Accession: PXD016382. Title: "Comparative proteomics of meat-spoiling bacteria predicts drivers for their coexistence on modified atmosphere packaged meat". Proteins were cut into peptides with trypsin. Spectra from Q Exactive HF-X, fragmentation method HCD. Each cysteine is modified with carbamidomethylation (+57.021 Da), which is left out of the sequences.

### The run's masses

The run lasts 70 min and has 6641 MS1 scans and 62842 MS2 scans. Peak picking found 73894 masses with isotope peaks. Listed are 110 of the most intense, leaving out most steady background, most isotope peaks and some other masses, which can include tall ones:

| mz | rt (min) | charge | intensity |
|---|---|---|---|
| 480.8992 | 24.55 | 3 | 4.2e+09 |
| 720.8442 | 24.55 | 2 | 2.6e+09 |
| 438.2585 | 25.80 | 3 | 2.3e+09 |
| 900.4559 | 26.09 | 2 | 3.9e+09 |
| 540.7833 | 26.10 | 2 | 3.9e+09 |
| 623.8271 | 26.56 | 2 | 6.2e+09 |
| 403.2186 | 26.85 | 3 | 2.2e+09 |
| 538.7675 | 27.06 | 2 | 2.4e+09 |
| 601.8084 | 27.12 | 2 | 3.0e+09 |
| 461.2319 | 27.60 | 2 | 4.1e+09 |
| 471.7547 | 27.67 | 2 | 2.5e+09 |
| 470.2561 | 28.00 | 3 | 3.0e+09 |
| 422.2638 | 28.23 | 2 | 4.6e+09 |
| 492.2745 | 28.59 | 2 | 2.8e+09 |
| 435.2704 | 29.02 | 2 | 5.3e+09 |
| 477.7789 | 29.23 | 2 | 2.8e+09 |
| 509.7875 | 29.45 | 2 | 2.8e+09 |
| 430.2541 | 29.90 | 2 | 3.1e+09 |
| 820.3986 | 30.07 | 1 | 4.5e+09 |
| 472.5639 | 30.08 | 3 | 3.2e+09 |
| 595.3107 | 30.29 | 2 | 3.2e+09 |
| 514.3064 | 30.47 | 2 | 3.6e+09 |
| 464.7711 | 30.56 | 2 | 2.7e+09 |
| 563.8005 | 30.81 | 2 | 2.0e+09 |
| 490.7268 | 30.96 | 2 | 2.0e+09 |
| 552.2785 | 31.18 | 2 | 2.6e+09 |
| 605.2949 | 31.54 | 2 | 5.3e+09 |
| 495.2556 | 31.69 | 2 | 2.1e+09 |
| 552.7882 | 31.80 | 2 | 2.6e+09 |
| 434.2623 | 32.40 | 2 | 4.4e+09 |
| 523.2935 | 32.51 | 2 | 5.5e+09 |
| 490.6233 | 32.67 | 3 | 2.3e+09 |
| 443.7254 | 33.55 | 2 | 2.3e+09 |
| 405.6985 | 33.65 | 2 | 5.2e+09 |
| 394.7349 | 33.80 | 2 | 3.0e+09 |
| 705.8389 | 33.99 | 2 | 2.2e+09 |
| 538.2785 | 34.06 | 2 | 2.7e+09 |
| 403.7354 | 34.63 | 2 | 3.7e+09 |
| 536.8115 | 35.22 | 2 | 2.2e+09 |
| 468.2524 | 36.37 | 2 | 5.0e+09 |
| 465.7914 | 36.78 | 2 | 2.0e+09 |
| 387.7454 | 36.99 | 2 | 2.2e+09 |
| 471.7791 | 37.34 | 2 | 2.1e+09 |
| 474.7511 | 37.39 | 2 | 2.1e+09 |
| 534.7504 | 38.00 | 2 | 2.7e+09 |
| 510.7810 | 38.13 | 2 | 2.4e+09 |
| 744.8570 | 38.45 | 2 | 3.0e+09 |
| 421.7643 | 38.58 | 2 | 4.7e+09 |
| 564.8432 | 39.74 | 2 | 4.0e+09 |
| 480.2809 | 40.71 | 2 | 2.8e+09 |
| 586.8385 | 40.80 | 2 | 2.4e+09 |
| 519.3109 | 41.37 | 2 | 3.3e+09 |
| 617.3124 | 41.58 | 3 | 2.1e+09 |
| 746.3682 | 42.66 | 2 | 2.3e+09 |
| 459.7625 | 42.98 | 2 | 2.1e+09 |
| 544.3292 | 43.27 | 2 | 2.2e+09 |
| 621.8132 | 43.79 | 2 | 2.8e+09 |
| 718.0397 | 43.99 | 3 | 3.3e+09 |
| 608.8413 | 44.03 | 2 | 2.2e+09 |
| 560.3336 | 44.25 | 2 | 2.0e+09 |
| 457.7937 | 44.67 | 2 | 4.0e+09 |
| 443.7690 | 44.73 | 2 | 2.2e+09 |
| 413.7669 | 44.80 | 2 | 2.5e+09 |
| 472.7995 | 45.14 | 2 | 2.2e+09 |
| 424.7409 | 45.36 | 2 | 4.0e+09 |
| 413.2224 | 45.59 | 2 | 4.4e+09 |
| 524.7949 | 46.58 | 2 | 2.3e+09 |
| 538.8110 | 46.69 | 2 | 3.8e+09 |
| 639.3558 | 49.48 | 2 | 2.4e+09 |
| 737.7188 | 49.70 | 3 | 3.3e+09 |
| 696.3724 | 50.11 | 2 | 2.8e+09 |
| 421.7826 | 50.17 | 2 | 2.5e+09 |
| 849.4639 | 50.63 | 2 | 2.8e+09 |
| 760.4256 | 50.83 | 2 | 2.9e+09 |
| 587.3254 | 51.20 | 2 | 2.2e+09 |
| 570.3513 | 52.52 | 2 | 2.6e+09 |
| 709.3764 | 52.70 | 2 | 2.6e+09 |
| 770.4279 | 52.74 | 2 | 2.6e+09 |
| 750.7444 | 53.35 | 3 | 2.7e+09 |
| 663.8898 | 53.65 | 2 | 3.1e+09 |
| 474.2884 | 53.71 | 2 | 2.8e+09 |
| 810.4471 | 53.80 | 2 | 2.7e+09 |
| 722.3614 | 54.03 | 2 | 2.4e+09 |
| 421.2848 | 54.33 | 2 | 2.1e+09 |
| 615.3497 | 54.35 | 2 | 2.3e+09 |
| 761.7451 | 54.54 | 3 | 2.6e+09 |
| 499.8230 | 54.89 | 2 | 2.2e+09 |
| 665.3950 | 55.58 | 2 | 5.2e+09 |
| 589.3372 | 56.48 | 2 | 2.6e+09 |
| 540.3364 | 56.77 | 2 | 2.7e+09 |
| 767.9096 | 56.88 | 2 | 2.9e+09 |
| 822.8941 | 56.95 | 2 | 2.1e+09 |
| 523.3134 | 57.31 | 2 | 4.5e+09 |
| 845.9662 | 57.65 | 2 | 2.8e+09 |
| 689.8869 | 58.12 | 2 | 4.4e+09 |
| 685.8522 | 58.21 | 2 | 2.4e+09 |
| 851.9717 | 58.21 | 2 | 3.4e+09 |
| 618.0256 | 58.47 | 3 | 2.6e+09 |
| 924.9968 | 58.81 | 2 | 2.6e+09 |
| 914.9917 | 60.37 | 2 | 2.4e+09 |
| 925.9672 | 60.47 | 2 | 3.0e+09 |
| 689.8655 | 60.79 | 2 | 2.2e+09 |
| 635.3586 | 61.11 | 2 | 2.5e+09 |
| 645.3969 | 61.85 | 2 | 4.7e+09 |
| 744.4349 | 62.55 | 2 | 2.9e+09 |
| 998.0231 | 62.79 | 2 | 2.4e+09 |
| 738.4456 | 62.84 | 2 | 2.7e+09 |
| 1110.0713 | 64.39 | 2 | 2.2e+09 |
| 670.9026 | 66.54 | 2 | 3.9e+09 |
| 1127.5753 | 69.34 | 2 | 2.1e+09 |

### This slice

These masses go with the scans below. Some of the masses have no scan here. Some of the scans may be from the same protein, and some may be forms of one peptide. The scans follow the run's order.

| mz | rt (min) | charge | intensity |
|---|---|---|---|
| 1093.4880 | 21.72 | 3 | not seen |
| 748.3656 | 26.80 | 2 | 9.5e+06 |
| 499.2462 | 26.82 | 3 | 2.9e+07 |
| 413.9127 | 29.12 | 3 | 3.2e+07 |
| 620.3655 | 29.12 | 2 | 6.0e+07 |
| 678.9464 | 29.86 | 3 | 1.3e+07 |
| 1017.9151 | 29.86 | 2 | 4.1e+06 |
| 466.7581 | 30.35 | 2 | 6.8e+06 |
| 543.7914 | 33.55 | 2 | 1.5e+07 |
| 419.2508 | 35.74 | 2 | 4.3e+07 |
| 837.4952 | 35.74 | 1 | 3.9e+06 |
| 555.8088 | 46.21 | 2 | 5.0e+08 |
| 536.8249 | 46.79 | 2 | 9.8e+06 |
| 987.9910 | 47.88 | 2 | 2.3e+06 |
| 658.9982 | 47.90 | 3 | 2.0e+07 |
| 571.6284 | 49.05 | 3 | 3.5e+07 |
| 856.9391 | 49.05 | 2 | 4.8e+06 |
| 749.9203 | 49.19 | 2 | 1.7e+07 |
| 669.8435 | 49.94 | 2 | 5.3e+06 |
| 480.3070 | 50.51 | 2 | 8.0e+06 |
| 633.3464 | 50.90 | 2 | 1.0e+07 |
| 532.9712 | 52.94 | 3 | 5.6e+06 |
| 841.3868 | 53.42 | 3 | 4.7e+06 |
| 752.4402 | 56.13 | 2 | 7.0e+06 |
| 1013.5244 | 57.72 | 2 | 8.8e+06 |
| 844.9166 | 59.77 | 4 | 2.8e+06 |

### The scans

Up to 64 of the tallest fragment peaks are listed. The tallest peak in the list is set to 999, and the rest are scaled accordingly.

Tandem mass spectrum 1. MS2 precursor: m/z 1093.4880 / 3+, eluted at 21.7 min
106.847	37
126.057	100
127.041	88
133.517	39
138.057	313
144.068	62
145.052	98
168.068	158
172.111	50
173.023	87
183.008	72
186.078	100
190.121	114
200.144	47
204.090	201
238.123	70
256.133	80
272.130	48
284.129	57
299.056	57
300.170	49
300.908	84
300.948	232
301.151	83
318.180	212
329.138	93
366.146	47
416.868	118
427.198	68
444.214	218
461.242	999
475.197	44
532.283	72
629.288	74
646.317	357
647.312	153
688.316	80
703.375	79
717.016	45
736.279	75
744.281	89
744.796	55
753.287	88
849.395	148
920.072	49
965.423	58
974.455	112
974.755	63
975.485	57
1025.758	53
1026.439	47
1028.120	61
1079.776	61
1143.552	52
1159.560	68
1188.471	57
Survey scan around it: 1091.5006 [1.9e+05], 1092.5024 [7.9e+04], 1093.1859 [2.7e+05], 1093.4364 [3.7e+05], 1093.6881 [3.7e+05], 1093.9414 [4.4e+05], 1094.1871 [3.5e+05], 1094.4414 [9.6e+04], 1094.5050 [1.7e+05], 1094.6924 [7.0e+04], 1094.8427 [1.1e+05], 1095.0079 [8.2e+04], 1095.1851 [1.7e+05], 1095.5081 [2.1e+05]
Call: no peptide assigned

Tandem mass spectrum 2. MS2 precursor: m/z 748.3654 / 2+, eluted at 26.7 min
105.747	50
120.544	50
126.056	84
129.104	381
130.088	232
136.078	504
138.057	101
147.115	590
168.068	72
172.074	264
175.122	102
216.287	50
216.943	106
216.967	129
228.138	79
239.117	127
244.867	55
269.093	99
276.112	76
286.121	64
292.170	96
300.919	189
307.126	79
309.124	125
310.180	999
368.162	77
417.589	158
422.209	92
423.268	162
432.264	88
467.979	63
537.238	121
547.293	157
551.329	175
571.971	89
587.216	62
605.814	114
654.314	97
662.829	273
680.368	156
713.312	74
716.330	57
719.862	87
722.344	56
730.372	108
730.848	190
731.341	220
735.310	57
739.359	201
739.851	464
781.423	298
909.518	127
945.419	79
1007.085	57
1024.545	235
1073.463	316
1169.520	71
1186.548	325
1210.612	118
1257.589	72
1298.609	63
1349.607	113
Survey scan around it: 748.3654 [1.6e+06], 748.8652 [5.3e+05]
Call: GNNGEDKTEGAIYK (99%)
Protein: Lipid II isoglutaminyl synthase (glutamine-hydrolyzing) subunit GatD (gatD, A0AAW9JP94)
Fragment assignments:
y1 147.115
y2 310.180
y3 423.268
y5 551.329
y6 680.368
y7 781.423
y8 909.518
y9 1024.545
y11 1210.612
y11^2+ 605.814
y12^2+ 662.829
y13^2+ 719.862
b2 172.074
b3 286.121
b6 587.216
b9 945.419
b11 1073.463
b11^2+ 537.238
b12 1186.548
b13 1349.607
y1-H2O 129.104
y1-NH3 130.088
y2-H2O 292.170
y12-NH3^2+ 654.314
b3-NH3 269.093
b12-NH3 1169.520
parent-H2O^2+ 739.359
parent-NH3^2+ 739.851
imm. Y 136.078

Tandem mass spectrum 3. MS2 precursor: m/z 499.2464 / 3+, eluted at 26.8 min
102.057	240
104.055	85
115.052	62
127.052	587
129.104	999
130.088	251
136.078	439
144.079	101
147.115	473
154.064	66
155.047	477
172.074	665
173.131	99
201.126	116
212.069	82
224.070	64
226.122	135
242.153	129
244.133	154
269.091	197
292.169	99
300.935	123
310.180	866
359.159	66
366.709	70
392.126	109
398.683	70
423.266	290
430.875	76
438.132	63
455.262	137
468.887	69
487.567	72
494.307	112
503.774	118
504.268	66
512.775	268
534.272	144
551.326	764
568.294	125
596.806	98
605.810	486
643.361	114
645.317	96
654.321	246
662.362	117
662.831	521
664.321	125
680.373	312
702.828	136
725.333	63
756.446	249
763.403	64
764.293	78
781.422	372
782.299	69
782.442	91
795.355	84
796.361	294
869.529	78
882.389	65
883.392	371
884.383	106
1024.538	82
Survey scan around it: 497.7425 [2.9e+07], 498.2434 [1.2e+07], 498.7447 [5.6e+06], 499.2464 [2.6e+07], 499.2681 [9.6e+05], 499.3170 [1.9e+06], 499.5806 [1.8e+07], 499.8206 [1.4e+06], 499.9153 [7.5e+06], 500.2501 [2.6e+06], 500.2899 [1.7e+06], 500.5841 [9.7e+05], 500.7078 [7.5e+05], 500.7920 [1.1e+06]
The same neutral mass as scan 2, at another charge and at about the same time. The peaks in common include that scan's y2, y3, y5, y6, y7, y9, y11^2+ and y12^2+.
Call: GNNGEDKTEGAIYK (99%)
Protein: Lipid II isoglutaminyl synthase (glutamine-hydrolyzing) subunit GatD (gatD, A0AAW9JP94)
Fragment assignments:
y1 147.115
y2 310.180
y3 423.266
y4 494.307
y5 551.326
y6 680.373
y7 781.422
y8^2+ 455.262
y9 1024.538
y9^2+ 512.775
y11^2+ 605.810
y12^2+ 662.831
b2 172.074
y1-H2O 129.104
y1-NH3 130.088
y2-H2O 292.169
y6-H2O 662.362
y7-H2O 763.403
y9-H2O^2+ 503.774
y9-NH3^2+ 504.268
y10-H2O^2+ 568.294
y11-H2O^2+ 596.806
y12-NH3^2+ 654.321
b2-H2O 154.064
b2-NH3 155.047
b3-NH3 269.091
a2 144.079
internal-GAI 242.153
internal-DK 244.133
internal-TEGA 359.159
imm. E 102.057
imm. Y 136.078

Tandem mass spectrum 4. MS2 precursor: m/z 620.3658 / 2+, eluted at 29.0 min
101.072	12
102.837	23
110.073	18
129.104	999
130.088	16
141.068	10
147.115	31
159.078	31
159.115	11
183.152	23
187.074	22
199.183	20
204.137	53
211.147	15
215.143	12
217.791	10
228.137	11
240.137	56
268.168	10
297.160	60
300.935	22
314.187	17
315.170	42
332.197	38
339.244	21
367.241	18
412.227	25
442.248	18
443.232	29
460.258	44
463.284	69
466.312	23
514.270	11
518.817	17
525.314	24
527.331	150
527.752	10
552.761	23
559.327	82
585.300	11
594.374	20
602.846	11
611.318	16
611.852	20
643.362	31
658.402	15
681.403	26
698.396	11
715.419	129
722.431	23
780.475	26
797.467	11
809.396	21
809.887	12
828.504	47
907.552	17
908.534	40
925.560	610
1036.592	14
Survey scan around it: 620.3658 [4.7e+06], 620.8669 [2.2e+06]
Call: GEKPLGVVQQGK (99%)
Protein: Lipid II isoglutaminyl synthase (glutamine-hydrolyzing) subunit GatD (gatD, A0AAW9JP94)
Fragment assignments:
y1 147.115
y2 204.137
y3 332.197
y4 460.258
y5 559.327
y6 658.402
y7 715.419
y8 828.504
y9 925.560
y9^2+ 463.284
y10^2+ 527.331
b2 187.074
b3 315.170
b4 412.227
b5 525.314
b7 681.403
b8 780.475
b9 908.534
b10 1036.592
y1-H2O 129.104
y1-NH3 130.088
y3-H2O 314.187
y4-H2O 442.248
y4-NH3 443.232
y7-NH3 698.396
y10-NH3^2+ 518.817
b3-H2O 297.160
a2 159.078
parent-NH3^2+ 611.852
internal-PL-CO 183.152
internal-PL 211.147
internal-VQ 228.137
internal-PLG 268.168
internal-KPL 339.244
internal-PLGV 367.241
internal-PLGVV 466.312
imm. Q 101.072

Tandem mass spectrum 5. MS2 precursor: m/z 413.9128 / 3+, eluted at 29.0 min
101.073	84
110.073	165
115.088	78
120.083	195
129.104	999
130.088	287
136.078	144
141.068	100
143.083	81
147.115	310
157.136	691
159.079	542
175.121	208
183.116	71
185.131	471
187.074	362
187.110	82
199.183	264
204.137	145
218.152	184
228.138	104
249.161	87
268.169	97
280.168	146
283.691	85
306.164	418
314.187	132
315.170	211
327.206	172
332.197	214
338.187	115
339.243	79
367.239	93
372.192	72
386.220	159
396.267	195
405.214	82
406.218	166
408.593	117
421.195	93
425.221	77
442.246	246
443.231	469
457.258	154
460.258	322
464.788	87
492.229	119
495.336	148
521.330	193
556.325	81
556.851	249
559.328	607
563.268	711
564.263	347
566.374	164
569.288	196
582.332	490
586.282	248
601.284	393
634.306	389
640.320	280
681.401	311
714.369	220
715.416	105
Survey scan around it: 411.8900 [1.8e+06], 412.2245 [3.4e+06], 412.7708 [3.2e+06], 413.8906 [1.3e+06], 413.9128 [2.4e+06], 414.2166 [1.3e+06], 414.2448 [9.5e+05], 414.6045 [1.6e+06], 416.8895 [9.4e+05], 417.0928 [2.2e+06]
Same neutral mass as scan 4, in a different charge state and at about the same time. The peaks in common include that scan's b3, b7, y1, y2, y3, y4, y5 and y7.
Call: GEKPLGVVQQGK (99%)
Protein: Lipid II isoglutaminyl synthase (glutamine-hydrolyzing) subunit GatD (gatD, A0AAW9JP94)
Fragment assignments:
y1 147.115
y2 204.137
y3 332.197
y4 460.258
y5 559.328
y5^2+ 280.168
y7 715.416
b2 187.074
b3 315.170
b6 582.332
b7 681.401
y1-H2O 129.104
y1-NH3 130.088
y2-NH3 187.110
y3-H2O 314.187
y4-H2O 442.246
y4-NH3 443.231
a2 159.079
internal-PLG 268.169
internal-VVQ 327.206
internal-KPL 339.243
internal-PLGV 367.239
internal-KPLG 396.267
imm. Q 101.073

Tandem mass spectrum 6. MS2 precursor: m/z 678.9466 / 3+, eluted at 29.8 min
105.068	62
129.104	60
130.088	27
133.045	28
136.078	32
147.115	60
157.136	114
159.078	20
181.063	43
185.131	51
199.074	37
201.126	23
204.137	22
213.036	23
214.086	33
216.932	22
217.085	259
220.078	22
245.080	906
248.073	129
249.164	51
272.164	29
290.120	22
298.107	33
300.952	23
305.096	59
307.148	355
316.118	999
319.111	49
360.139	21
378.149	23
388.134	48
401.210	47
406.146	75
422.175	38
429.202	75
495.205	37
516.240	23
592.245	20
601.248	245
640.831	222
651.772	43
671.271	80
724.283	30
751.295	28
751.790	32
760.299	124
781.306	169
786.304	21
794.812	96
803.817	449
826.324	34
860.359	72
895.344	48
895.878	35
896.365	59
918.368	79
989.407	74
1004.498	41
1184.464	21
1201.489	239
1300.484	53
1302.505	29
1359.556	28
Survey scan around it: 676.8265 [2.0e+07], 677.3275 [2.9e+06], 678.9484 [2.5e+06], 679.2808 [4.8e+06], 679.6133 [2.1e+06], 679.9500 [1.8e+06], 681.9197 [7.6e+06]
Call: DEAISCGTPDAHGGNMDCK (99%)
Protein: Acetamidase/formamidase family protein (RAK27_07005, A0AAW9JT11)
Fragment assignments:
y1 147.115
y2 307.148
y3 422.175
y6 724.283
y7 781.306
y8 918.368
y9 989.407
y9^2+ 495.205
y11 1201.489
y11^2+ 601.248
y12^2+ 651.772
y13 1359.556
y14^2+ 760.299
y15^2+ 803.817
y16^2+ 860.359
y17^2+ 895.878
b2 245.080
b3 316.118
b4 429.202
b5 516.240
y1-H2O 129.104
y1-NH3 130.088
y2-NH3 290.120
y11-NH3 1184.464
y11-H2O^2+ 592.245
y14-H2O^2+ 751.295
y14-NH3^2+ 751.790
y15-H2O^2+ 794.812
b3-H2O 298.107
a2 217.085
a4 401.210
internal-AI-CO 157.136
internal-GT 159.078
internal-AI 185.131
internal-IS 201.126
internal-SC-CO 220.078
internal-SC 248.073
internal-AIS 272.164
internal-SCG 305.096
internal-CGT 319.111
internal-GGNM 360.139
internal-SCGT 406.146
imm. C(cam) 133.045

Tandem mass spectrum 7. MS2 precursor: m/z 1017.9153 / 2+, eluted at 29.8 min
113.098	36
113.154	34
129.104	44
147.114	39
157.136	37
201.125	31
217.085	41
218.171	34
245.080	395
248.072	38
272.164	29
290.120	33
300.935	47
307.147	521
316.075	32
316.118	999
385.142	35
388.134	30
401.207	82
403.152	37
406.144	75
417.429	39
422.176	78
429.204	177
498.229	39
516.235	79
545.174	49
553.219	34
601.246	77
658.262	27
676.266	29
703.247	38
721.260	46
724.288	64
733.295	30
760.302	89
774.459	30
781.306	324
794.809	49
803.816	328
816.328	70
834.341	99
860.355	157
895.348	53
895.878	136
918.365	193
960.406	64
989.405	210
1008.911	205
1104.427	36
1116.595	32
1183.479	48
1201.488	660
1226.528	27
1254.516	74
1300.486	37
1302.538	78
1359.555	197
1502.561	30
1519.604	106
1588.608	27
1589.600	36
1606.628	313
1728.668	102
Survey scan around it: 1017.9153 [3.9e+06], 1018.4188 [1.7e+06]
Same neutral mass as scan 6, at another charge and at about the same time. The peaks in common include that scan's y9, y11, y11^2+, y13, y14^2+, y15^2+, y16^2+ and y17^2+.
Call: DEAISCGTPDAHGGNMDCK (99%)
Protein: Acetamidase/formamidase family protein (RAK27_07005, A0AAW9JT11)
Fragment assignments:
y1 147.114
y2 307.147
y3 422.176
y4 553.219
y6 724.288
y7 781.306
y8 918.365
y9 989.405
y10 1104.427
y11 1201.488
y11^2+ 601.246
y12 1302.538
y13 1359.555
y14 1519.604
y14^2+ 760.302
y15 1606.628
y15^2+ 803.816
y16^2+ 860.355
y17^2+ 895.878
y18^2+ 960.406
b2 245.080
b3 316.118
b4 429.204
b5 516.235
b6 676.266
b7 733.295
b8 834.341
b12 1254.516
b17 1728.668
y1-H2O 129.104
y2-NH3 290.120
y11-H2O 1183.479
y14-NH3 1502.561
y15-H2O 1588.608
y15-NH3 1589.600
y15-H2O^2+ 794.809
b5-H2O 498.229
b6-H2O 658.262
b8-H2O 816.328
a2 217.085
a4 401.207
a12 1226.528
parent-H2O^2+ 1008.911
internal-IS 201.125
internal-SC 248.072
internal-AIS 272.164
internal-SCGT 406.144

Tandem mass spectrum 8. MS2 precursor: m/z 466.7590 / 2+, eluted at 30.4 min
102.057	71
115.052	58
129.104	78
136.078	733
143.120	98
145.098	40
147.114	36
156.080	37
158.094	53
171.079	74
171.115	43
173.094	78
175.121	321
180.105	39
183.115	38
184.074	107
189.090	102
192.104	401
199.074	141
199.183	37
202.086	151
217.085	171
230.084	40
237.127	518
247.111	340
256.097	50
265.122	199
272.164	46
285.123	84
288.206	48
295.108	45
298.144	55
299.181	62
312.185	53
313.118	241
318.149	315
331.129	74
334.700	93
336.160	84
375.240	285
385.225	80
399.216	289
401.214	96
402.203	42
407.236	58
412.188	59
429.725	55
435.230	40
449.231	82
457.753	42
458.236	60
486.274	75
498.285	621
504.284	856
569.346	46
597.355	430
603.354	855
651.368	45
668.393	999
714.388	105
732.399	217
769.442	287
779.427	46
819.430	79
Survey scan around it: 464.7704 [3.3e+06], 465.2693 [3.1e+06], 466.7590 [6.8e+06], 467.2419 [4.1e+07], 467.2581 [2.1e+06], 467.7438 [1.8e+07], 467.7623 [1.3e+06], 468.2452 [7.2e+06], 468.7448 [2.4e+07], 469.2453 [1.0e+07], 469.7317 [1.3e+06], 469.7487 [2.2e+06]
Call: LSDLDTIR (80%)
Protein: Alpha/beta hydrolase (KII88_05495, A0AB35FZQ0, Leuconostoc gelidum), if the peptide is right
Fragment assignments:
y1 175.121
y2 288.206
y4 504.284
y6 732.399
y7 819.430
y1-NH3 158.094
y4-H2O 486.274
y6-H2O 714.388
y7-H2O^2+ 401.214
b2-H2O 183.115
b3-H2O 298.144
parent-H2O^2+ 457.753
Another precursor seems to contribute: GGSEVESLR, charge 2, m/z 467.24; its peaks: b2 115.052, b3 202.086, b4 331.129, y3 375.240, y5 603.354

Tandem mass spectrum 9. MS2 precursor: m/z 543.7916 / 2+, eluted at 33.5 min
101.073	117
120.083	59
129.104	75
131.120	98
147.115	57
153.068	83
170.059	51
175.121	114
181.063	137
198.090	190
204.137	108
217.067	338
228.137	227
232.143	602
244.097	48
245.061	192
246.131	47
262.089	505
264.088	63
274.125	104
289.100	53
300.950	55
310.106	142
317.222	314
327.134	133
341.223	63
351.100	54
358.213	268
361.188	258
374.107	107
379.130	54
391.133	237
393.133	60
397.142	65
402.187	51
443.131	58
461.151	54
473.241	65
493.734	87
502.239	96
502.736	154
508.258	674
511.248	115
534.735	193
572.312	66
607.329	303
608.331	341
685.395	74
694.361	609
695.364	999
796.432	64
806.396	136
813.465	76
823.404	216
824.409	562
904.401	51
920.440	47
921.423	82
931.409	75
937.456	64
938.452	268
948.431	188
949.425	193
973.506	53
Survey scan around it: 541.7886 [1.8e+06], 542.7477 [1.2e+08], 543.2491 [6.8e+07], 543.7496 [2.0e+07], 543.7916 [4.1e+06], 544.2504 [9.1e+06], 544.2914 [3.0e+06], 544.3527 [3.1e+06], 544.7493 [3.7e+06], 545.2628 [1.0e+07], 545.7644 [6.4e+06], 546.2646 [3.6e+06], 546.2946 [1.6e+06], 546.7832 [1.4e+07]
Call: ICQIVDPNK (90%)
Protein: Acetamidase/formamidase family protein (RAK27_07005, A0AAW9JT11)
Fragment assignments:
y1 147.115
y3 358.213
y4 473.241
y5 572.312
y6 685.395
y7 813.465
y8 973.506
b2 274.125
b3 402.187
y1-H2O 129.104
y7-NH3 796.432
a2 246.131
imm. Q 101.073
Another precursor seems to contribute: M[+15.9949]NESVFEGR, charge 2, m/z 542.75; its peaks: y1 175.121, y2 232.143, b2 262.089, y3 361.188, b3 391.133, y4 508.258, y5 607.329, y6 694.361, y7 823.404, y8 937.456

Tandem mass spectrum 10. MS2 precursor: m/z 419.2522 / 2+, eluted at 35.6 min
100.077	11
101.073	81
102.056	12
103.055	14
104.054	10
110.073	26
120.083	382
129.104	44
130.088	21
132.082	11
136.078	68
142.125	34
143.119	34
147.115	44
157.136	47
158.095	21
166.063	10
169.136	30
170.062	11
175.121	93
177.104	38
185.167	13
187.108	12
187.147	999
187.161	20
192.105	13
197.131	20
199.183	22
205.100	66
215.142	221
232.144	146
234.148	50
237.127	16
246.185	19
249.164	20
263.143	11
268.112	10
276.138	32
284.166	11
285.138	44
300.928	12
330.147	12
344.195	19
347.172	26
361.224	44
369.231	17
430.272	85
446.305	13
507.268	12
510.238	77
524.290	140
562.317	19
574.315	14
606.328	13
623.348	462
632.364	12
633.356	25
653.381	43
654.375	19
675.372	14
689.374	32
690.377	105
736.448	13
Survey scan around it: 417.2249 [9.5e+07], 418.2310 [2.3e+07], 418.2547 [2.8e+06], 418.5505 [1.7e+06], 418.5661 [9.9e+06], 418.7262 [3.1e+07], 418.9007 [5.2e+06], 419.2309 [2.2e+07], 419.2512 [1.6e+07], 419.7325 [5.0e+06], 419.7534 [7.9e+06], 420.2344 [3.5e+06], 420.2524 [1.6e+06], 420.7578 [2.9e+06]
Call: TIVYSVR (99%)
Protein: RNA-binding protein KhpA (khpA, A0AAW9KE57)
Fragment assignments:
y1 175.121
y3 361.224
y4 524.290
y6 736.448
b2 215.142
y1-NH3 158.095
y3-NH3 344.195
y4-NH3 507.268
y5-NH3 606.328
b2-H2O 197.131
a2 187.147
internal-SV 187.108
internal-VY 263.143
imm. Y 136.078

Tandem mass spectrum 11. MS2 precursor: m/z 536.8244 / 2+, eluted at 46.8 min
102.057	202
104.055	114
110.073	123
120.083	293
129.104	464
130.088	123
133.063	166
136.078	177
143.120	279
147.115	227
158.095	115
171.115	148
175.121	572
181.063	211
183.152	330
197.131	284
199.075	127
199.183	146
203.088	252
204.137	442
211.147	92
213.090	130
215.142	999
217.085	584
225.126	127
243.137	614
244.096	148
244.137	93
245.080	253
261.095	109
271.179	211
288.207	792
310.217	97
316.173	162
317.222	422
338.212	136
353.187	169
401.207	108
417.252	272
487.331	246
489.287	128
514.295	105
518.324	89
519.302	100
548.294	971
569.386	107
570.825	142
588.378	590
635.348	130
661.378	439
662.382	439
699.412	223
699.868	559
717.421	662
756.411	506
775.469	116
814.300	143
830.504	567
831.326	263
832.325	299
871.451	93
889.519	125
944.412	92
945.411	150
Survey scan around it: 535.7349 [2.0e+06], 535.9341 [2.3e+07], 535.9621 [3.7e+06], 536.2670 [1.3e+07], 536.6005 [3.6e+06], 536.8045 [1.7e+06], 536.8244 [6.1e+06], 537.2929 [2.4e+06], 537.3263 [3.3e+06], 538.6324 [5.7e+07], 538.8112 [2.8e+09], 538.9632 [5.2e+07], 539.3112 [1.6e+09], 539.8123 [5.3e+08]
Call: ELIETGIIGK (99%)
Protein: Gfo/Idh/MocA family oxidoreductase (RAK27_01605, A0AAW9JUM3)
Fragment assignments:
y1 147.115
y2 204.137
y3 317.222
y5 487.331
y6 588.378
y7 717.421
y8 830.504
b2 243.137
y1-H2O 129.104
y1-NH3 130.088
y7-H2O 699.412
b2-H2O 225.126
b3-H2O 338.212
a1 102.057
a2 215.142
internal-IETG 401.207
Another precursor seems to contribute: DENDDKNIIMEIR, charge 3, m/z 535.60; its peaks: y1 175.121, b2 245.080, y2 288.207, y3 417.252, y4 548.294, y5 661.378, b7 831.326, b8 944.412

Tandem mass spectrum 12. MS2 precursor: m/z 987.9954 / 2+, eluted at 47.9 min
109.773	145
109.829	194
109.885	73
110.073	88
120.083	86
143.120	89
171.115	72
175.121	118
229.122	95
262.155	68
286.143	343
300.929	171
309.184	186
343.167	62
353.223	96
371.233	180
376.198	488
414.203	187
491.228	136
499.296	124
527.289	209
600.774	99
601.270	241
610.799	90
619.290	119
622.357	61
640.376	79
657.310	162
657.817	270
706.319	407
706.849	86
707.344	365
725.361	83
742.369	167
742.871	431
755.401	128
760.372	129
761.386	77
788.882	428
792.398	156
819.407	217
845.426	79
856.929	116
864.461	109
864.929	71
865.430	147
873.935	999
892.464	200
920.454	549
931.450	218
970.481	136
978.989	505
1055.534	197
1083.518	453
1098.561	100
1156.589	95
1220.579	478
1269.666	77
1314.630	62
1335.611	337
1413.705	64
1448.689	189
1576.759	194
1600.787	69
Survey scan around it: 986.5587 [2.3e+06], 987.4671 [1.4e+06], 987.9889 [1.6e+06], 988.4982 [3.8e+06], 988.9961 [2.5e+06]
Call: IDGIGALDHYTLSQDNSR (99%)
Protein: Lipid II isoglutaminyl synthase (glutamine-hydrolyzing) subunit GatD (gatD, A0AAW9JP94)
Fragment assignments:
y1 175.121
y2 262.155
y3 376.198
y4 491.228
y5 619.290
y6 706.319
y7 819.407
y8 920.454
y9 1083.518
y10 1220.579
y10^2+ 610.799
y11 1335.611
y12 1448.689
y13^2+ 760.372
y14 1576.759
y14^2+ 788.882
y15^2+ 845.426
y16^2+ 873.935
y17^2+ 931.450
b2 229.122
b3 286.143
b6 527.289
b7 640.376
b8 755.401
b9 892.464
b10 1055.534
b11 1156.589
b12 1269.666
y5-H2O 601.270
y16-H2O^2+ 864.929
y16-NH3^2+ 865.430
b7-H2O 622.357
a6 499.296
parent-H2O^2+ 978.989
internal-GI-CO 143.120
internal-GI 171.115
internal-DGIG 343.167
imm. H 110.073

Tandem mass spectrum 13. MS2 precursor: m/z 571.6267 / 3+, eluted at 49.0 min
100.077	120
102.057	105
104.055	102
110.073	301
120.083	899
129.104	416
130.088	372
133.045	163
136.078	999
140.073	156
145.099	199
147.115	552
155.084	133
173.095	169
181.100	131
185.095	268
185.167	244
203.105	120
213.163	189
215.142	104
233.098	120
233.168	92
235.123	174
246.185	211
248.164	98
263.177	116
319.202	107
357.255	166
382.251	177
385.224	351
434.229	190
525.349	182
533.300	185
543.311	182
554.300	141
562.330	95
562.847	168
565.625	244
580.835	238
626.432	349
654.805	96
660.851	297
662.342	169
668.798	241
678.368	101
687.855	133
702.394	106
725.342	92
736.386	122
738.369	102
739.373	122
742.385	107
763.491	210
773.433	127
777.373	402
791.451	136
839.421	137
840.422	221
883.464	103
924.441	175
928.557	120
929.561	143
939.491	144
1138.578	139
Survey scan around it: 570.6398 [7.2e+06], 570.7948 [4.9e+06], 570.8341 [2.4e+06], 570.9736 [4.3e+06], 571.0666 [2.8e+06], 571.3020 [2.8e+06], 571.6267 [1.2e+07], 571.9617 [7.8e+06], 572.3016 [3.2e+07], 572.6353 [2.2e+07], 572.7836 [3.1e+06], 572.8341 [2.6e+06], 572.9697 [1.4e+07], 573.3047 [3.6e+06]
Call: QTYCSYFHGPLLVK (99%)
Protein: Lipid II isoglutaminyl synthase (glutamine-hydrolyzing) subunit GatD (gatD, A0AAW9JP94)
Fragment assignments:
y1 147.115
y2 246.185
y6 626.432
y7 763.491
y7^2+ 382.251
y10^2+ 580.835
y11^2+ 660.851
y12^2+ 742.385
y1-H2O 129.104
y1-NH3 130.088
b11-H2O^2+ 668.798
b12-H2O^2+ 725.342
parent-H2O^3+ 565.625
internal-GP 155.084
internal-LV-CO 185.167
internal-LV 213.163
imm. H 110.073
imm. F 120.083
imm. C(cam) 133.045
imm. Y 136.078
Another precursor seems to contribute: ATAPHVTLFDEVDATK, charge 3, m/z 572.30; its peaks: b2 173.095, y2 248.164, y3 319.202, y4 434.229, y5 533.300, y6 662.342, b7 678.368, y7 777.373, b8 791.451, y8 924.441, y10 1138.578

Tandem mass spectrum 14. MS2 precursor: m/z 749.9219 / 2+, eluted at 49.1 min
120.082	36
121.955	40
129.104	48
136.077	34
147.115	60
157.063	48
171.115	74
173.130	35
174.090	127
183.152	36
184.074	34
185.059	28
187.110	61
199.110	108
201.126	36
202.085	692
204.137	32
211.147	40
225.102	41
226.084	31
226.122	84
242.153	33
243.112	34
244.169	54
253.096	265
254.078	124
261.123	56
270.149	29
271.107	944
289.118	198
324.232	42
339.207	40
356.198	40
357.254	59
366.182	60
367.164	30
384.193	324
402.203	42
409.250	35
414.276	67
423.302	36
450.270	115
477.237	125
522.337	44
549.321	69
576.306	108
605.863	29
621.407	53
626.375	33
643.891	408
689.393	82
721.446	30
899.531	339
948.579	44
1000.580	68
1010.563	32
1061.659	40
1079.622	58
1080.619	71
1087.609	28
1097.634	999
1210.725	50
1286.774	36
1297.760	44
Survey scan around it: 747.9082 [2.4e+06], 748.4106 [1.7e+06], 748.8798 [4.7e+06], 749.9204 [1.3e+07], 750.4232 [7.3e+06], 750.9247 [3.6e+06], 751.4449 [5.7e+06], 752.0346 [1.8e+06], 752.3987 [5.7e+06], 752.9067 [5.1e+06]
Call: NSSLPTPLLVNSEK (99%)
Protein: Acetamidase/formamidase family protein (RAK27_07005, A0AAW9JT11)
Fragment assignments:
y1 147.115
y4 477.237
y5 576.306
y6 689.393
y8 899.531
y8^2+ 450.270
y9 1000.580
y10 1097.634
y10^2+ 549.321
y11 1210.725
y11^2+ 605.863
y12 1297.760
b2 202.085
b3 289.118
b4 402.203
y1-H2O 129.104
y10-H2O 1079.622
b2-H2O 184.074
b2-NH3 185.059
b3-H2O 271.107
b4-H2O 384.193
a2 174.090
a3 261.123
internal-PT-CO 171.115
internal-SL-CO 173.130
internal-LP-CO 183.152
internal-PT 199.110
internal-SL 201.126
internal-LP 211.147
internal-PLL 324.232
internal-LPTP 409.250
internal-PLLV 423.302
internal-PTPLL 522.337
internal-PTPLLV 621.407
y10-H2O 13C 1080.619

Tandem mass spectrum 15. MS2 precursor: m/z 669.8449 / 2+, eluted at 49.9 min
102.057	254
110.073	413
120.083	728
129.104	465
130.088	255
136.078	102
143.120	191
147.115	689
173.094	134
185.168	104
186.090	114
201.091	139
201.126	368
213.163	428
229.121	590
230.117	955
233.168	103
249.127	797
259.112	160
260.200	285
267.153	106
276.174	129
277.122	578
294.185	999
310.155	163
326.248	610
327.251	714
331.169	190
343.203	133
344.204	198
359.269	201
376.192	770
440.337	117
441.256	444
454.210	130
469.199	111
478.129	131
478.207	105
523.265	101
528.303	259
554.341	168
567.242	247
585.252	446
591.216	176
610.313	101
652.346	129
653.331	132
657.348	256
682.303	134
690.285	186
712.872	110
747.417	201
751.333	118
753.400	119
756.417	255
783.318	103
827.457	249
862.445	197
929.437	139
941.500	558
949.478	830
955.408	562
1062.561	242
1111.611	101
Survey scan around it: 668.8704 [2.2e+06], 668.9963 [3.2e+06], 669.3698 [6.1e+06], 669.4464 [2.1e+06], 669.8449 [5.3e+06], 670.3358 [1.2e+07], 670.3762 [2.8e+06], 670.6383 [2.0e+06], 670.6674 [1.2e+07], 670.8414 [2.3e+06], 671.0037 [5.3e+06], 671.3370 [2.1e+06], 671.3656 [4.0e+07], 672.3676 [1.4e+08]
Call: no confident match

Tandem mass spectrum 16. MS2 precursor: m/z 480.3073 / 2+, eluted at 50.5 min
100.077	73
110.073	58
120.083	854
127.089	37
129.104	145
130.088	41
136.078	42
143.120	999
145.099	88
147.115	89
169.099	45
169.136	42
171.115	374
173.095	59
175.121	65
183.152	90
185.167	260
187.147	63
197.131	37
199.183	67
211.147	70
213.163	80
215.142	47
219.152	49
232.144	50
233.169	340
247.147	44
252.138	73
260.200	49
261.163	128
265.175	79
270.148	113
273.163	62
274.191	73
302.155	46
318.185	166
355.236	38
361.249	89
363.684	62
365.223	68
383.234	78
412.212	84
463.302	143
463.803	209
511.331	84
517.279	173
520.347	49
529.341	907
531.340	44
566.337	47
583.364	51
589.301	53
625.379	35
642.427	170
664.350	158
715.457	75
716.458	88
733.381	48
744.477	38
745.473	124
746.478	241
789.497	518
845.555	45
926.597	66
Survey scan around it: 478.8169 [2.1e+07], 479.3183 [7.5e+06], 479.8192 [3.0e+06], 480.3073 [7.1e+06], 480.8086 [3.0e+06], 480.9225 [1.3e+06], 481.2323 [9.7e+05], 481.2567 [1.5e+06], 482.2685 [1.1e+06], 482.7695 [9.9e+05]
Call: AVFLPATLK (99%)
Protein: Gfo/Idh/MocA family oxidoreductase (RAK27_01605, A0AAW9JUM3)
Fragment assignments:
y1 147.115
y2 260.200
y3 361.249
y5 529.341
y5^2+ 265.175
y6 642.427
y7 789.497
b2 171.115
b3 318.185
y1-H2O 129.104
y1-NH3 130.088
y5-H2O 511.331
a2 143.120
internal-AT-CO 145.099
internal-PA 169.099
internal-AT 173.095
internal-LP-CO 183.152
internal-TL-CO 187.147
internal-TL-H2O 197.131
internal-LP 211.147
internal-TL 215.142
internal-VF-CO 219.152
internal-FL-CO 233.169
internal-VF 247.147
internal-PAT-H2O 252.138
internal-FL 261.163
internal-PAT 270.148
internal-LPAT 383.234
imm. F 120.083

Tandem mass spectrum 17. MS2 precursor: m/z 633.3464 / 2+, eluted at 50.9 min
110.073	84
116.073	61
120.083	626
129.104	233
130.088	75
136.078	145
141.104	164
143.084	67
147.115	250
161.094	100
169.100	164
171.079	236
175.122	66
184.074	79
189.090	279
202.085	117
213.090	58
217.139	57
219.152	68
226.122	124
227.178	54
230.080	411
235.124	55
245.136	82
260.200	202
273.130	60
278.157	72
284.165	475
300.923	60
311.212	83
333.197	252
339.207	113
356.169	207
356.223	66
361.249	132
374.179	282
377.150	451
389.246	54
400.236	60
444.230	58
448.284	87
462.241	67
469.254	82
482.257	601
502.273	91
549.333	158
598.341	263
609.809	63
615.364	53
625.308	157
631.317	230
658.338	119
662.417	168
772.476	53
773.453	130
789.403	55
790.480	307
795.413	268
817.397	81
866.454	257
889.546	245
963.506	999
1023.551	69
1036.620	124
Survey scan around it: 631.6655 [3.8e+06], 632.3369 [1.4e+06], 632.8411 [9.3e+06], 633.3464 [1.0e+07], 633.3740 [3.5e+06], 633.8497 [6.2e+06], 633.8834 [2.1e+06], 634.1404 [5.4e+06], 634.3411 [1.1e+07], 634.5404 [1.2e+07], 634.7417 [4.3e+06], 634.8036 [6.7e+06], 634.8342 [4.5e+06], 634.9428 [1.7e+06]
Call: NDFVQLTSTLK (99%)
Protein: Acetamidase/formamidase family protein (RAK27_07005, A0AAW9JT11)
Fragment assignments:
y1 147.115
y2 260.200
y3 361.249
y4 448.284
y5 549.333
y6 662.417
y7 790.480
y8 889.546
y9 1036.620
b2 230.080
b3 377.150
y1-H2O 129.104
y1-NH3 130.088
y7-NH3 773.453
a2 202.085
imm. F 120.083

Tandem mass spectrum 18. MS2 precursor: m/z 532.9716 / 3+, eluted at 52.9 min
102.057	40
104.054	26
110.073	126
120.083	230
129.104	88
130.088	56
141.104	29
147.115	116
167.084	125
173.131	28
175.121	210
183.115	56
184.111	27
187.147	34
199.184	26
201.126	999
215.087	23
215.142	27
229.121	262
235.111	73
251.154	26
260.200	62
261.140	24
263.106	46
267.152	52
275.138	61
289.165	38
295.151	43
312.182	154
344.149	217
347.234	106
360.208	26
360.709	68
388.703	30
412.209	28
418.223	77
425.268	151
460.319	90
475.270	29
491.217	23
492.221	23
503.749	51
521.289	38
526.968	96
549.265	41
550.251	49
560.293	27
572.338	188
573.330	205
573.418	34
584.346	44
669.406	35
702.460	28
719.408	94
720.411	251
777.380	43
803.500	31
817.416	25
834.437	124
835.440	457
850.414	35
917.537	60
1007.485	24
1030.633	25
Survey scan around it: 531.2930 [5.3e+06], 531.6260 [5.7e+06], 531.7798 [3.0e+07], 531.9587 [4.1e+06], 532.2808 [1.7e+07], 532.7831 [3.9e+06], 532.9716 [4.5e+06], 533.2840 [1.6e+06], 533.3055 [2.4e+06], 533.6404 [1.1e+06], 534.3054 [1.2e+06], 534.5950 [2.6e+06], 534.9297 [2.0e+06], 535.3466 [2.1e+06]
Call: QMGIHLNTEIISLK (99%)
Protein: Lipid II isoglutaminyl synthase (glutamine-hydrolyzing) subunit GatD (gatD, A0AAW9JP94)
Fragment assignments:
y1 147.115
y2 260.200
y3 347.234
y4 460.319
y7 803.500
y8 917.537
y9 1030.633
y10^2+ 584.346
y12^2+ 669.406
y1-H2O 129.104
y1-NH3 130.088
b4-H2O 412.209
b5-H2O 549.265
b5-NH3 550.251
b5-H2O^2+ 275.138
b7-NH3 777.380
b7-H2O^2+ 388.703
b9-NH3 1007.485
b9-H2O^2+ 503.749
b10-H2O^2+ 560.293
parent-H2O^3+ 526.968
imm. E 102.057
imm. M 104.054
imm. H 110.073
Another precursor seems to contribute: DLDFFIHR, charge 2, m/z 531.78; its peaks: y1 175.121, b2 229.121, y2 312.182, b3 344.149, y3 425.268, b4 491.217, y4 572.338, y5 719.408, y6 834.437

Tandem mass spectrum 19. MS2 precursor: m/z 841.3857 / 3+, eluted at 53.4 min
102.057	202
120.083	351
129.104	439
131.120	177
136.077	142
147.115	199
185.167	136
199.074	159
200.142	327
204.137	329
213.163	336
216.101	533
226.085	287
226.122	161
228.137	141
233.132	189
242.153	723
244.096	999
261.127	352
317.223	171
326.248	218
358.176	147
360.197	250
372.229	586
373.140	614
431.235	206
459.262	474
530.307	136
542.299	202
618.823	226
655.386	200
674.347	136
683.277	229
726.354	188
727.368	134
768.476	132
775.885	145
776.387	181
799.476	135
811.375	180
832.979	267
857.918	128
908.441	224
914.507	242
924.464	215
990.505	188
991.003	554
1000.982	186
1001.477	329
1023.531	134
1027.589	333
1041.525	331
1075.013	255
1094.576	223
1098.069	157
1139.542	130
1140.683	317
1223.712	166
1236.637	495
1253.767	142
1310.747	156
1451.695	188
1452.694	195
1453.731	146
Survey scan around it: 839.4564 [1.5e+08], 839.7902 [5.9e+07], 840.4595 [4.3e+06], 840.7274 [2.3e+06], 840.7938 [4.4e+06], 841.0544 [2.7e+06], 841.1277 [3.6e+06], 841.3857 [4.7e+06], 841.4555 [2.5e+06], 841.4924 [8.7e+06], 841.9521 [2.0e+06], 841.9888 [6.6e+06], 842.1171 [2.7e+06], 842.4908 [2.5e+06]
Call: NEEFGETYVGFENHN[+0.9840]GMTFLGK as its M+1 isotope (35%) or NEEFGETYVGFEN[+0.9840]HNGMTFLGK as its M+1 isotope (10%) or NEEFGETYVGFENHNGMTFLGK as its M+2 isotope (10%)
Protein: a variant or close relative of Lipid II isoglutaminyl synthase (glutamine-hydrolyzing) subunit GatD (gatD, A0AAW9JP94), if the peptide is right
Fragment assignments for the leading candidate:
y1 147.115
y2 204.137
y3 317.223
y15^2+ 857.918
y16^2+ 908.441
y19^2+ 1075.013
b2 244.096
b3 373.140
y1-H2O 129.104
b2-H2O 226.085
a2 216.101
imm. E 102.057
imm. F 120.083
imm. Y 136.077

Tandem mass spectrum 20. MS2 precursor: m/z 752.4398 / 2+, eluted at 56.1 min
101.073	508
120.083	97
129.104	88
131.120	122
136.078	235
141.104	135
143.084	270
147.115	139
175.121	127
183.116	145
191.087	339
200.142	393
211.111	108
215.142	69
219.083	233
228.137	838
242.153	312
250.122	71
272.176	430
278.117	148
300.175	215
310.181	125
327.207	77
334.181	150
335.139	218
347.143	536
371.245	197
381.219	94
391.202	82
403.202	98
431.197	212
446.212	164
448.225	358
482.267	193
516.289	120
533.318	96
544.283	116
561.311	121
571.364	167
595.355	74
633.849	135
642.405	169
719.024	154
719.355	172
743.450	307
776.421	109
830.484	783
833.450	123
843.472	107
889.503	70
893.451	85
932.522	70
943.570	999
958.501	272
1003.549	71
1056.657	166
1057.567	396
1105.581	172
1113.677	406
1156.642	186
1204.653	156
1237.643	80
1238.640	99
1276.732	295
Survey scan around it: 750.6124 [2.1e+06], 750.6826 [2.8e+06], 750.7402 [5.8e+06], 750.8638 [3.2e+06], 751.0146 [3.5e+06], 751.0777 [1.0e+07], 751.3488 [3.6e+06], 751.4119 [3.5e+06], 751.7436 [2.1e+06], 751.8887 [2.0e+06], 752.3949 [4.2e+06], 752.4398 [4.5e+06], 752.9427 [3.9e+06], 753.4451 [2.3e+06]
Call: INYGILSTASIVPR (99%)
Protein: Gfo/Idh/MocA family oxidoreductase (RAK27_01605, A0AAW9JUM3)
Fragment assignments:
y1 175.121
y2 272.176
y3 371.245
y5 571.364
y6 642.405
y7 743.450
y8 830.484
y9 943.570
y10 1056.657
y11 1113.677
y12 1276.732
b2 228.137
b3 391.202
b4 448.225
b5 561.311
b2-NH3 211.111
b4-NH3 431.197
b5-NH3 544.283
a2 200.142
a5 533.318
internal-NY-CO 250.122
internal-NY 278.117
internal-YGI 334.181
internal-NYG 335.139
imm. Y 136.078
Another precursor seems to contribute: NLSDAAVSTVEIER, charge 2, m/z 752.39; its peaks: y7 833.450, y8 932.522, b10 958.501, y9 1003.549

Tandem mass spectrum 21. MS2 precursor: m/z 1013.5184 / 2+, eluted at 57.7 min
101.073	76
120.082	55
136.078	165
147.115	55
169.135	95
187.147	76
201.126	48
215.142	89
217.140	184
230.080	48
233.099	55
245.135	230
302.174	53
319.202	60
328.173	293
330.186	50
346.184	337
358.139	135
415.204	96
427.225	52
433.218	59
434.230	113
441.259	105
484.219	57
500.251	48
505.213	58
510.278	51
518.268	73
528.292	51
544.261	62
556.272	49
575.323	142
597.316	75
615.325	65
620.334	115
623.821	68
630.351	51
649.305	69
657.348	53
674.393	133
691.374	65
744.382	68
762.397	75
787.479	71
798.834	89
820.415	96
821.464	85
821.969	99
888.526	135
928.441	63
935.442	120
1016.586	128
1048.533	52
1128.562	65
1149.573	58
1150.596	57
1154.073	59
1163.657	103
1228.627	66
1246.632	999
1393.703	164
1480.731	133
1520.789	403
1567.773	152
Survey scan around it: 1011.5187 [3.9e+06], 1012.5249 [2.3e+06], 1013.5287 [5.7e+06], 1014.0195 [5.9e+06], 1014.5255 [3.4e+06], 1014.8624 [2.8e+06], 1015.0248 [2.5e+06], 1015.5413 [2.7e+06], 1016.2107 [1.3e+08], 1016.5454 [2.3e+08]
Call: IMTISSFPTLDEASVDATK (99%)
Protein: Acetamidase/formamidase family protein (RAK27_07005, A0AAW9JT11)
Fragment assignments:
y1 147.115
y3 319.202
y4 434.230
y6 620.334
y7 691.374
y8 820.415
y9 935.442
y10 1048.533
y11 1149.573
y12 1246.632
y12^2+ 623.821
y13 1393.703
y14 1480.731
y15 1567.773
b2 245.135
b3 346.184
y3-NH3 302.174
y12-H2O 1228.627
b3-H2O 328.173
b4-H2O 441.259
b5-H2O 528.292
b6-H2O 615.325
b7-H2O 762.397
a2 217.140
internal-TI-CO 187.147
internal-IS 201.126
internal-TI 215.142
internal-MT 233.099
internal-PTLD 427.225
internal-MTIS 433.218
internal-PTLDE 556.272
imm. F 120.082

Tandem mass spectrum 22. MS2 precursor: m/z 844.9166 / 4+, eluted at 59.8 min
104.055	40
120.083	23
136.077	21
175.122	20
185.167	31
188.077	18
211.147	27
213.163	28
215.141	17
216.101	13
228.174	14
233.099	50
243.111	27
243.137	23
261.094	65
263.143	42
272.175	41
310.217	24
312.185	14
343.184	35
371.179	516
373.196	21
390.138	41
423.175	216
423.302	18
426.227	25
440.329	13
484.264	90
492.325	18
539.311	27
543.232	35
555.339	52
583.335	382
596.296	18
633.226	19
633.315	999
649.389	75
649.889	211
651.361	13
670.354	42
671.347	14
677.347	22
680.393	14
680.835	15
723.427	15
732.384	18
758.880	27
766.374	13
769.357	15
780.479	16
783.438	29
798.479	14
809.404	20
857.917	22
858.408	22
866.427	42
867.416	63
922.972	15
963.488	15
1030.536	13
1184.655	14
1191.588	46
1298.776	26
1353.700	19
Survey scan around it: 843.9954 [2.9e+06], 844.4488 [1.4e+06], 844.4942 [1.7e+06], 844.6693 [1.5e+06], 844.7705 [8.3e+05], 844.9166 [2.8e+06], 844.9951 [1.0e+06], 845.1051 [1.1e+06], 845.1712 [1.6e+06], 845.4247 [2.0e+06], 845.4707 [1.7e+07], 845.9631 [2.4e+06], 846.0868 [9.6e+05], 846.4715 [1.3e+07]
Call: MEELAVCHLYGN[+0.9840]LLNTYGDNGNLLMLNHR as its M+1 isotope (60%) or MEELAVCHLYGNLLNTYGDNGNLLMLNHR as its M+2 isotope (30%)
Protein: Lipid II isoglutaminyl synthase (glutamine-hydrolyzing) subunit GatD (gatD, A0AAW9JP94)
Fragment assignments for the leading candidate:
y1 175.122
y2 312.185
y3 426.227
y4 539.311
y5 670.354
y6 783.438
y12^2+ 677.347
y13^2+ 758.880
y14^2+ 809.404
y15^2+ 866.427
y16^2+ 922.972
b2 261.094
b3 390.138
y15-NH3^2+ 857.917
a2 233.099
imm. M 104.055
imm. Y 136.077

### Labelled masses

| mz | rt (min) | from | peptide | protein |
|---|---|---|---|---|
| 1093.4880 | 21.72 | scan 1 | unknown | - |
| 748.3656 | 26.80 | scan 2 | GNNGEDKTEGAIYK | gatD |
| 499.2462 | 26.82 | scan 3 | GNNGEDKTEGAIYK | gatD |
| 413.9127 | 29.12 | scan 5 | GEKPLGVVQQGK | gatD |
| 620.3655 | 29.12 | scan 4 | GEKPLGVVQQGK | gatD |
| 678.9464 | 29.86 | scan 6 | DEAISCGTPDAHGGNMDCK | Acetamidase/formamidase family protein (A0AAW9JT11) |
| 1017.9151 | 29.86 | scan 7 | DEAISCGTPDAHGGNMDCK | Acetamidase/formamidase family protein (A0AAW9JT11) |
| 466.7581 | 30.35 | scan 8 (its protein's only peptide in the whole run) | LSDLDTIR (uncertain) | Alpha/beta hydrolase (A0AB35FZQ0), if the peptide is right (rests on one peptide) |
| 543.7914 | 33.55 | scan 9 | ICQIVDPNK | Acetamidase/formamidase family protein (A0AAW9JT11) |
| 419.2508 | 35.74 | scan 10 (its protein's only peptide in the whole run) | TIVYSVR | khpA (rests on one peptide) |
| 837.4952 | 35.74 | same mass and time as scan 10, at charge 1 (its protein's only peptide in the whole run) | TIVYSVR | khpA (rests on one peptide) |
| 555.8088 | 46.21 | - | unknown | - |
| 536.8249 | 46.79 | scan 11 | ELIETGIIGK | Gfo/Idh/MocA family oxidoreductase (A0AAW9JUM3) |
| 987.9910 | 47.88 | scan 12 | IDGIGALDHYTLSQDNSR | gatD |
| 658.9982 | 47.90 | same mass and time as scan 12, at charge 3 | IDGIGALDHYTLSQDNSR | gatD |
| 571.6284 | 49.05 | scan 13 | QTYCSYFHGPLLVK | gatD |
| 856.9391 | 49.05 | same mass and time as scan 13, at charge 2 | QTYCSYFHGPLLVK | gatD |
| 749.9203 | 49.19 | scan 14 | NSSLPTPLLVNSEK | Acetamidase/formamidase family protein (A0AAW9JT11) |
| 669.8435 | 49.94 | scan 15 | unknown | - |
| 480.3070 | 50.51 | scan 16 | AVFLPATLK | Gfo/Idh/MocA family oxidoreductase (A0AAW9JUM3) |
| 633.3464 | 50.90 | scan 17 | NDFVQLTSTLK | Acetamidase/formamidase family protein (A0AAW9JT11) |
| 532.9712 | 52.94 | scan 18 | QMGIHLNTEIISLK | gatD |
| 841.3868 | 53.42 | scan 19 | NEEFGETYVGFENHN[+0.9840]GMTFLGK as its M+1 isotope (only a guess) | a variant or close relative of gatD, if the peptide is right |
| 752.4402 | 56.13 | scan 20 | INYGILSTASIVPR | Gfo/Idh/MocA family oxidoreductase (A0AAW9JUM3) |
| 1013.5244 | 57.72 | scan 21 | IMTISSFPTLDEASVDATK | Acetamidase/formamidase family protein (A0AAW9JT11) |
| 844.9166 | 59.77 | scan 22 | MEELAVCHLYGN[+0.9840]LLNTYGDNGNLLMLNHR as its M+1 isotope (uncertain) | gatD |

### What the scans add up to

- Scans 2, 3, 4, 5, 12, 13, 18 and 22: 6 peptides of Lipid II isoglutaminyl synthase (glutamine-hydrolyzing) subunit GatD (gatD, A0AAW9JP94). These scans cover residues 1-29, 32-45, 112-129 and 160-199 of its 219 residues. Scan 19 may belong here too.
- Scans 6, 7, 9, 14, 17 and 21: 5 peptides of Acetamidase/formamidase family protein (RAK27_07005, A0AAW9JT11). These scans cover residues 115-125, 141-159, 212-244 and 273-281 of its 298 residues.
- Scans 11, 16 and 20: 3 peptides of Gfo/Idh/MocA family oxidoreductase (RAK27_01605, A0AAW9JUM3). These scans cover residues 4-17, 125-133 and 136-145 of its 326 residues.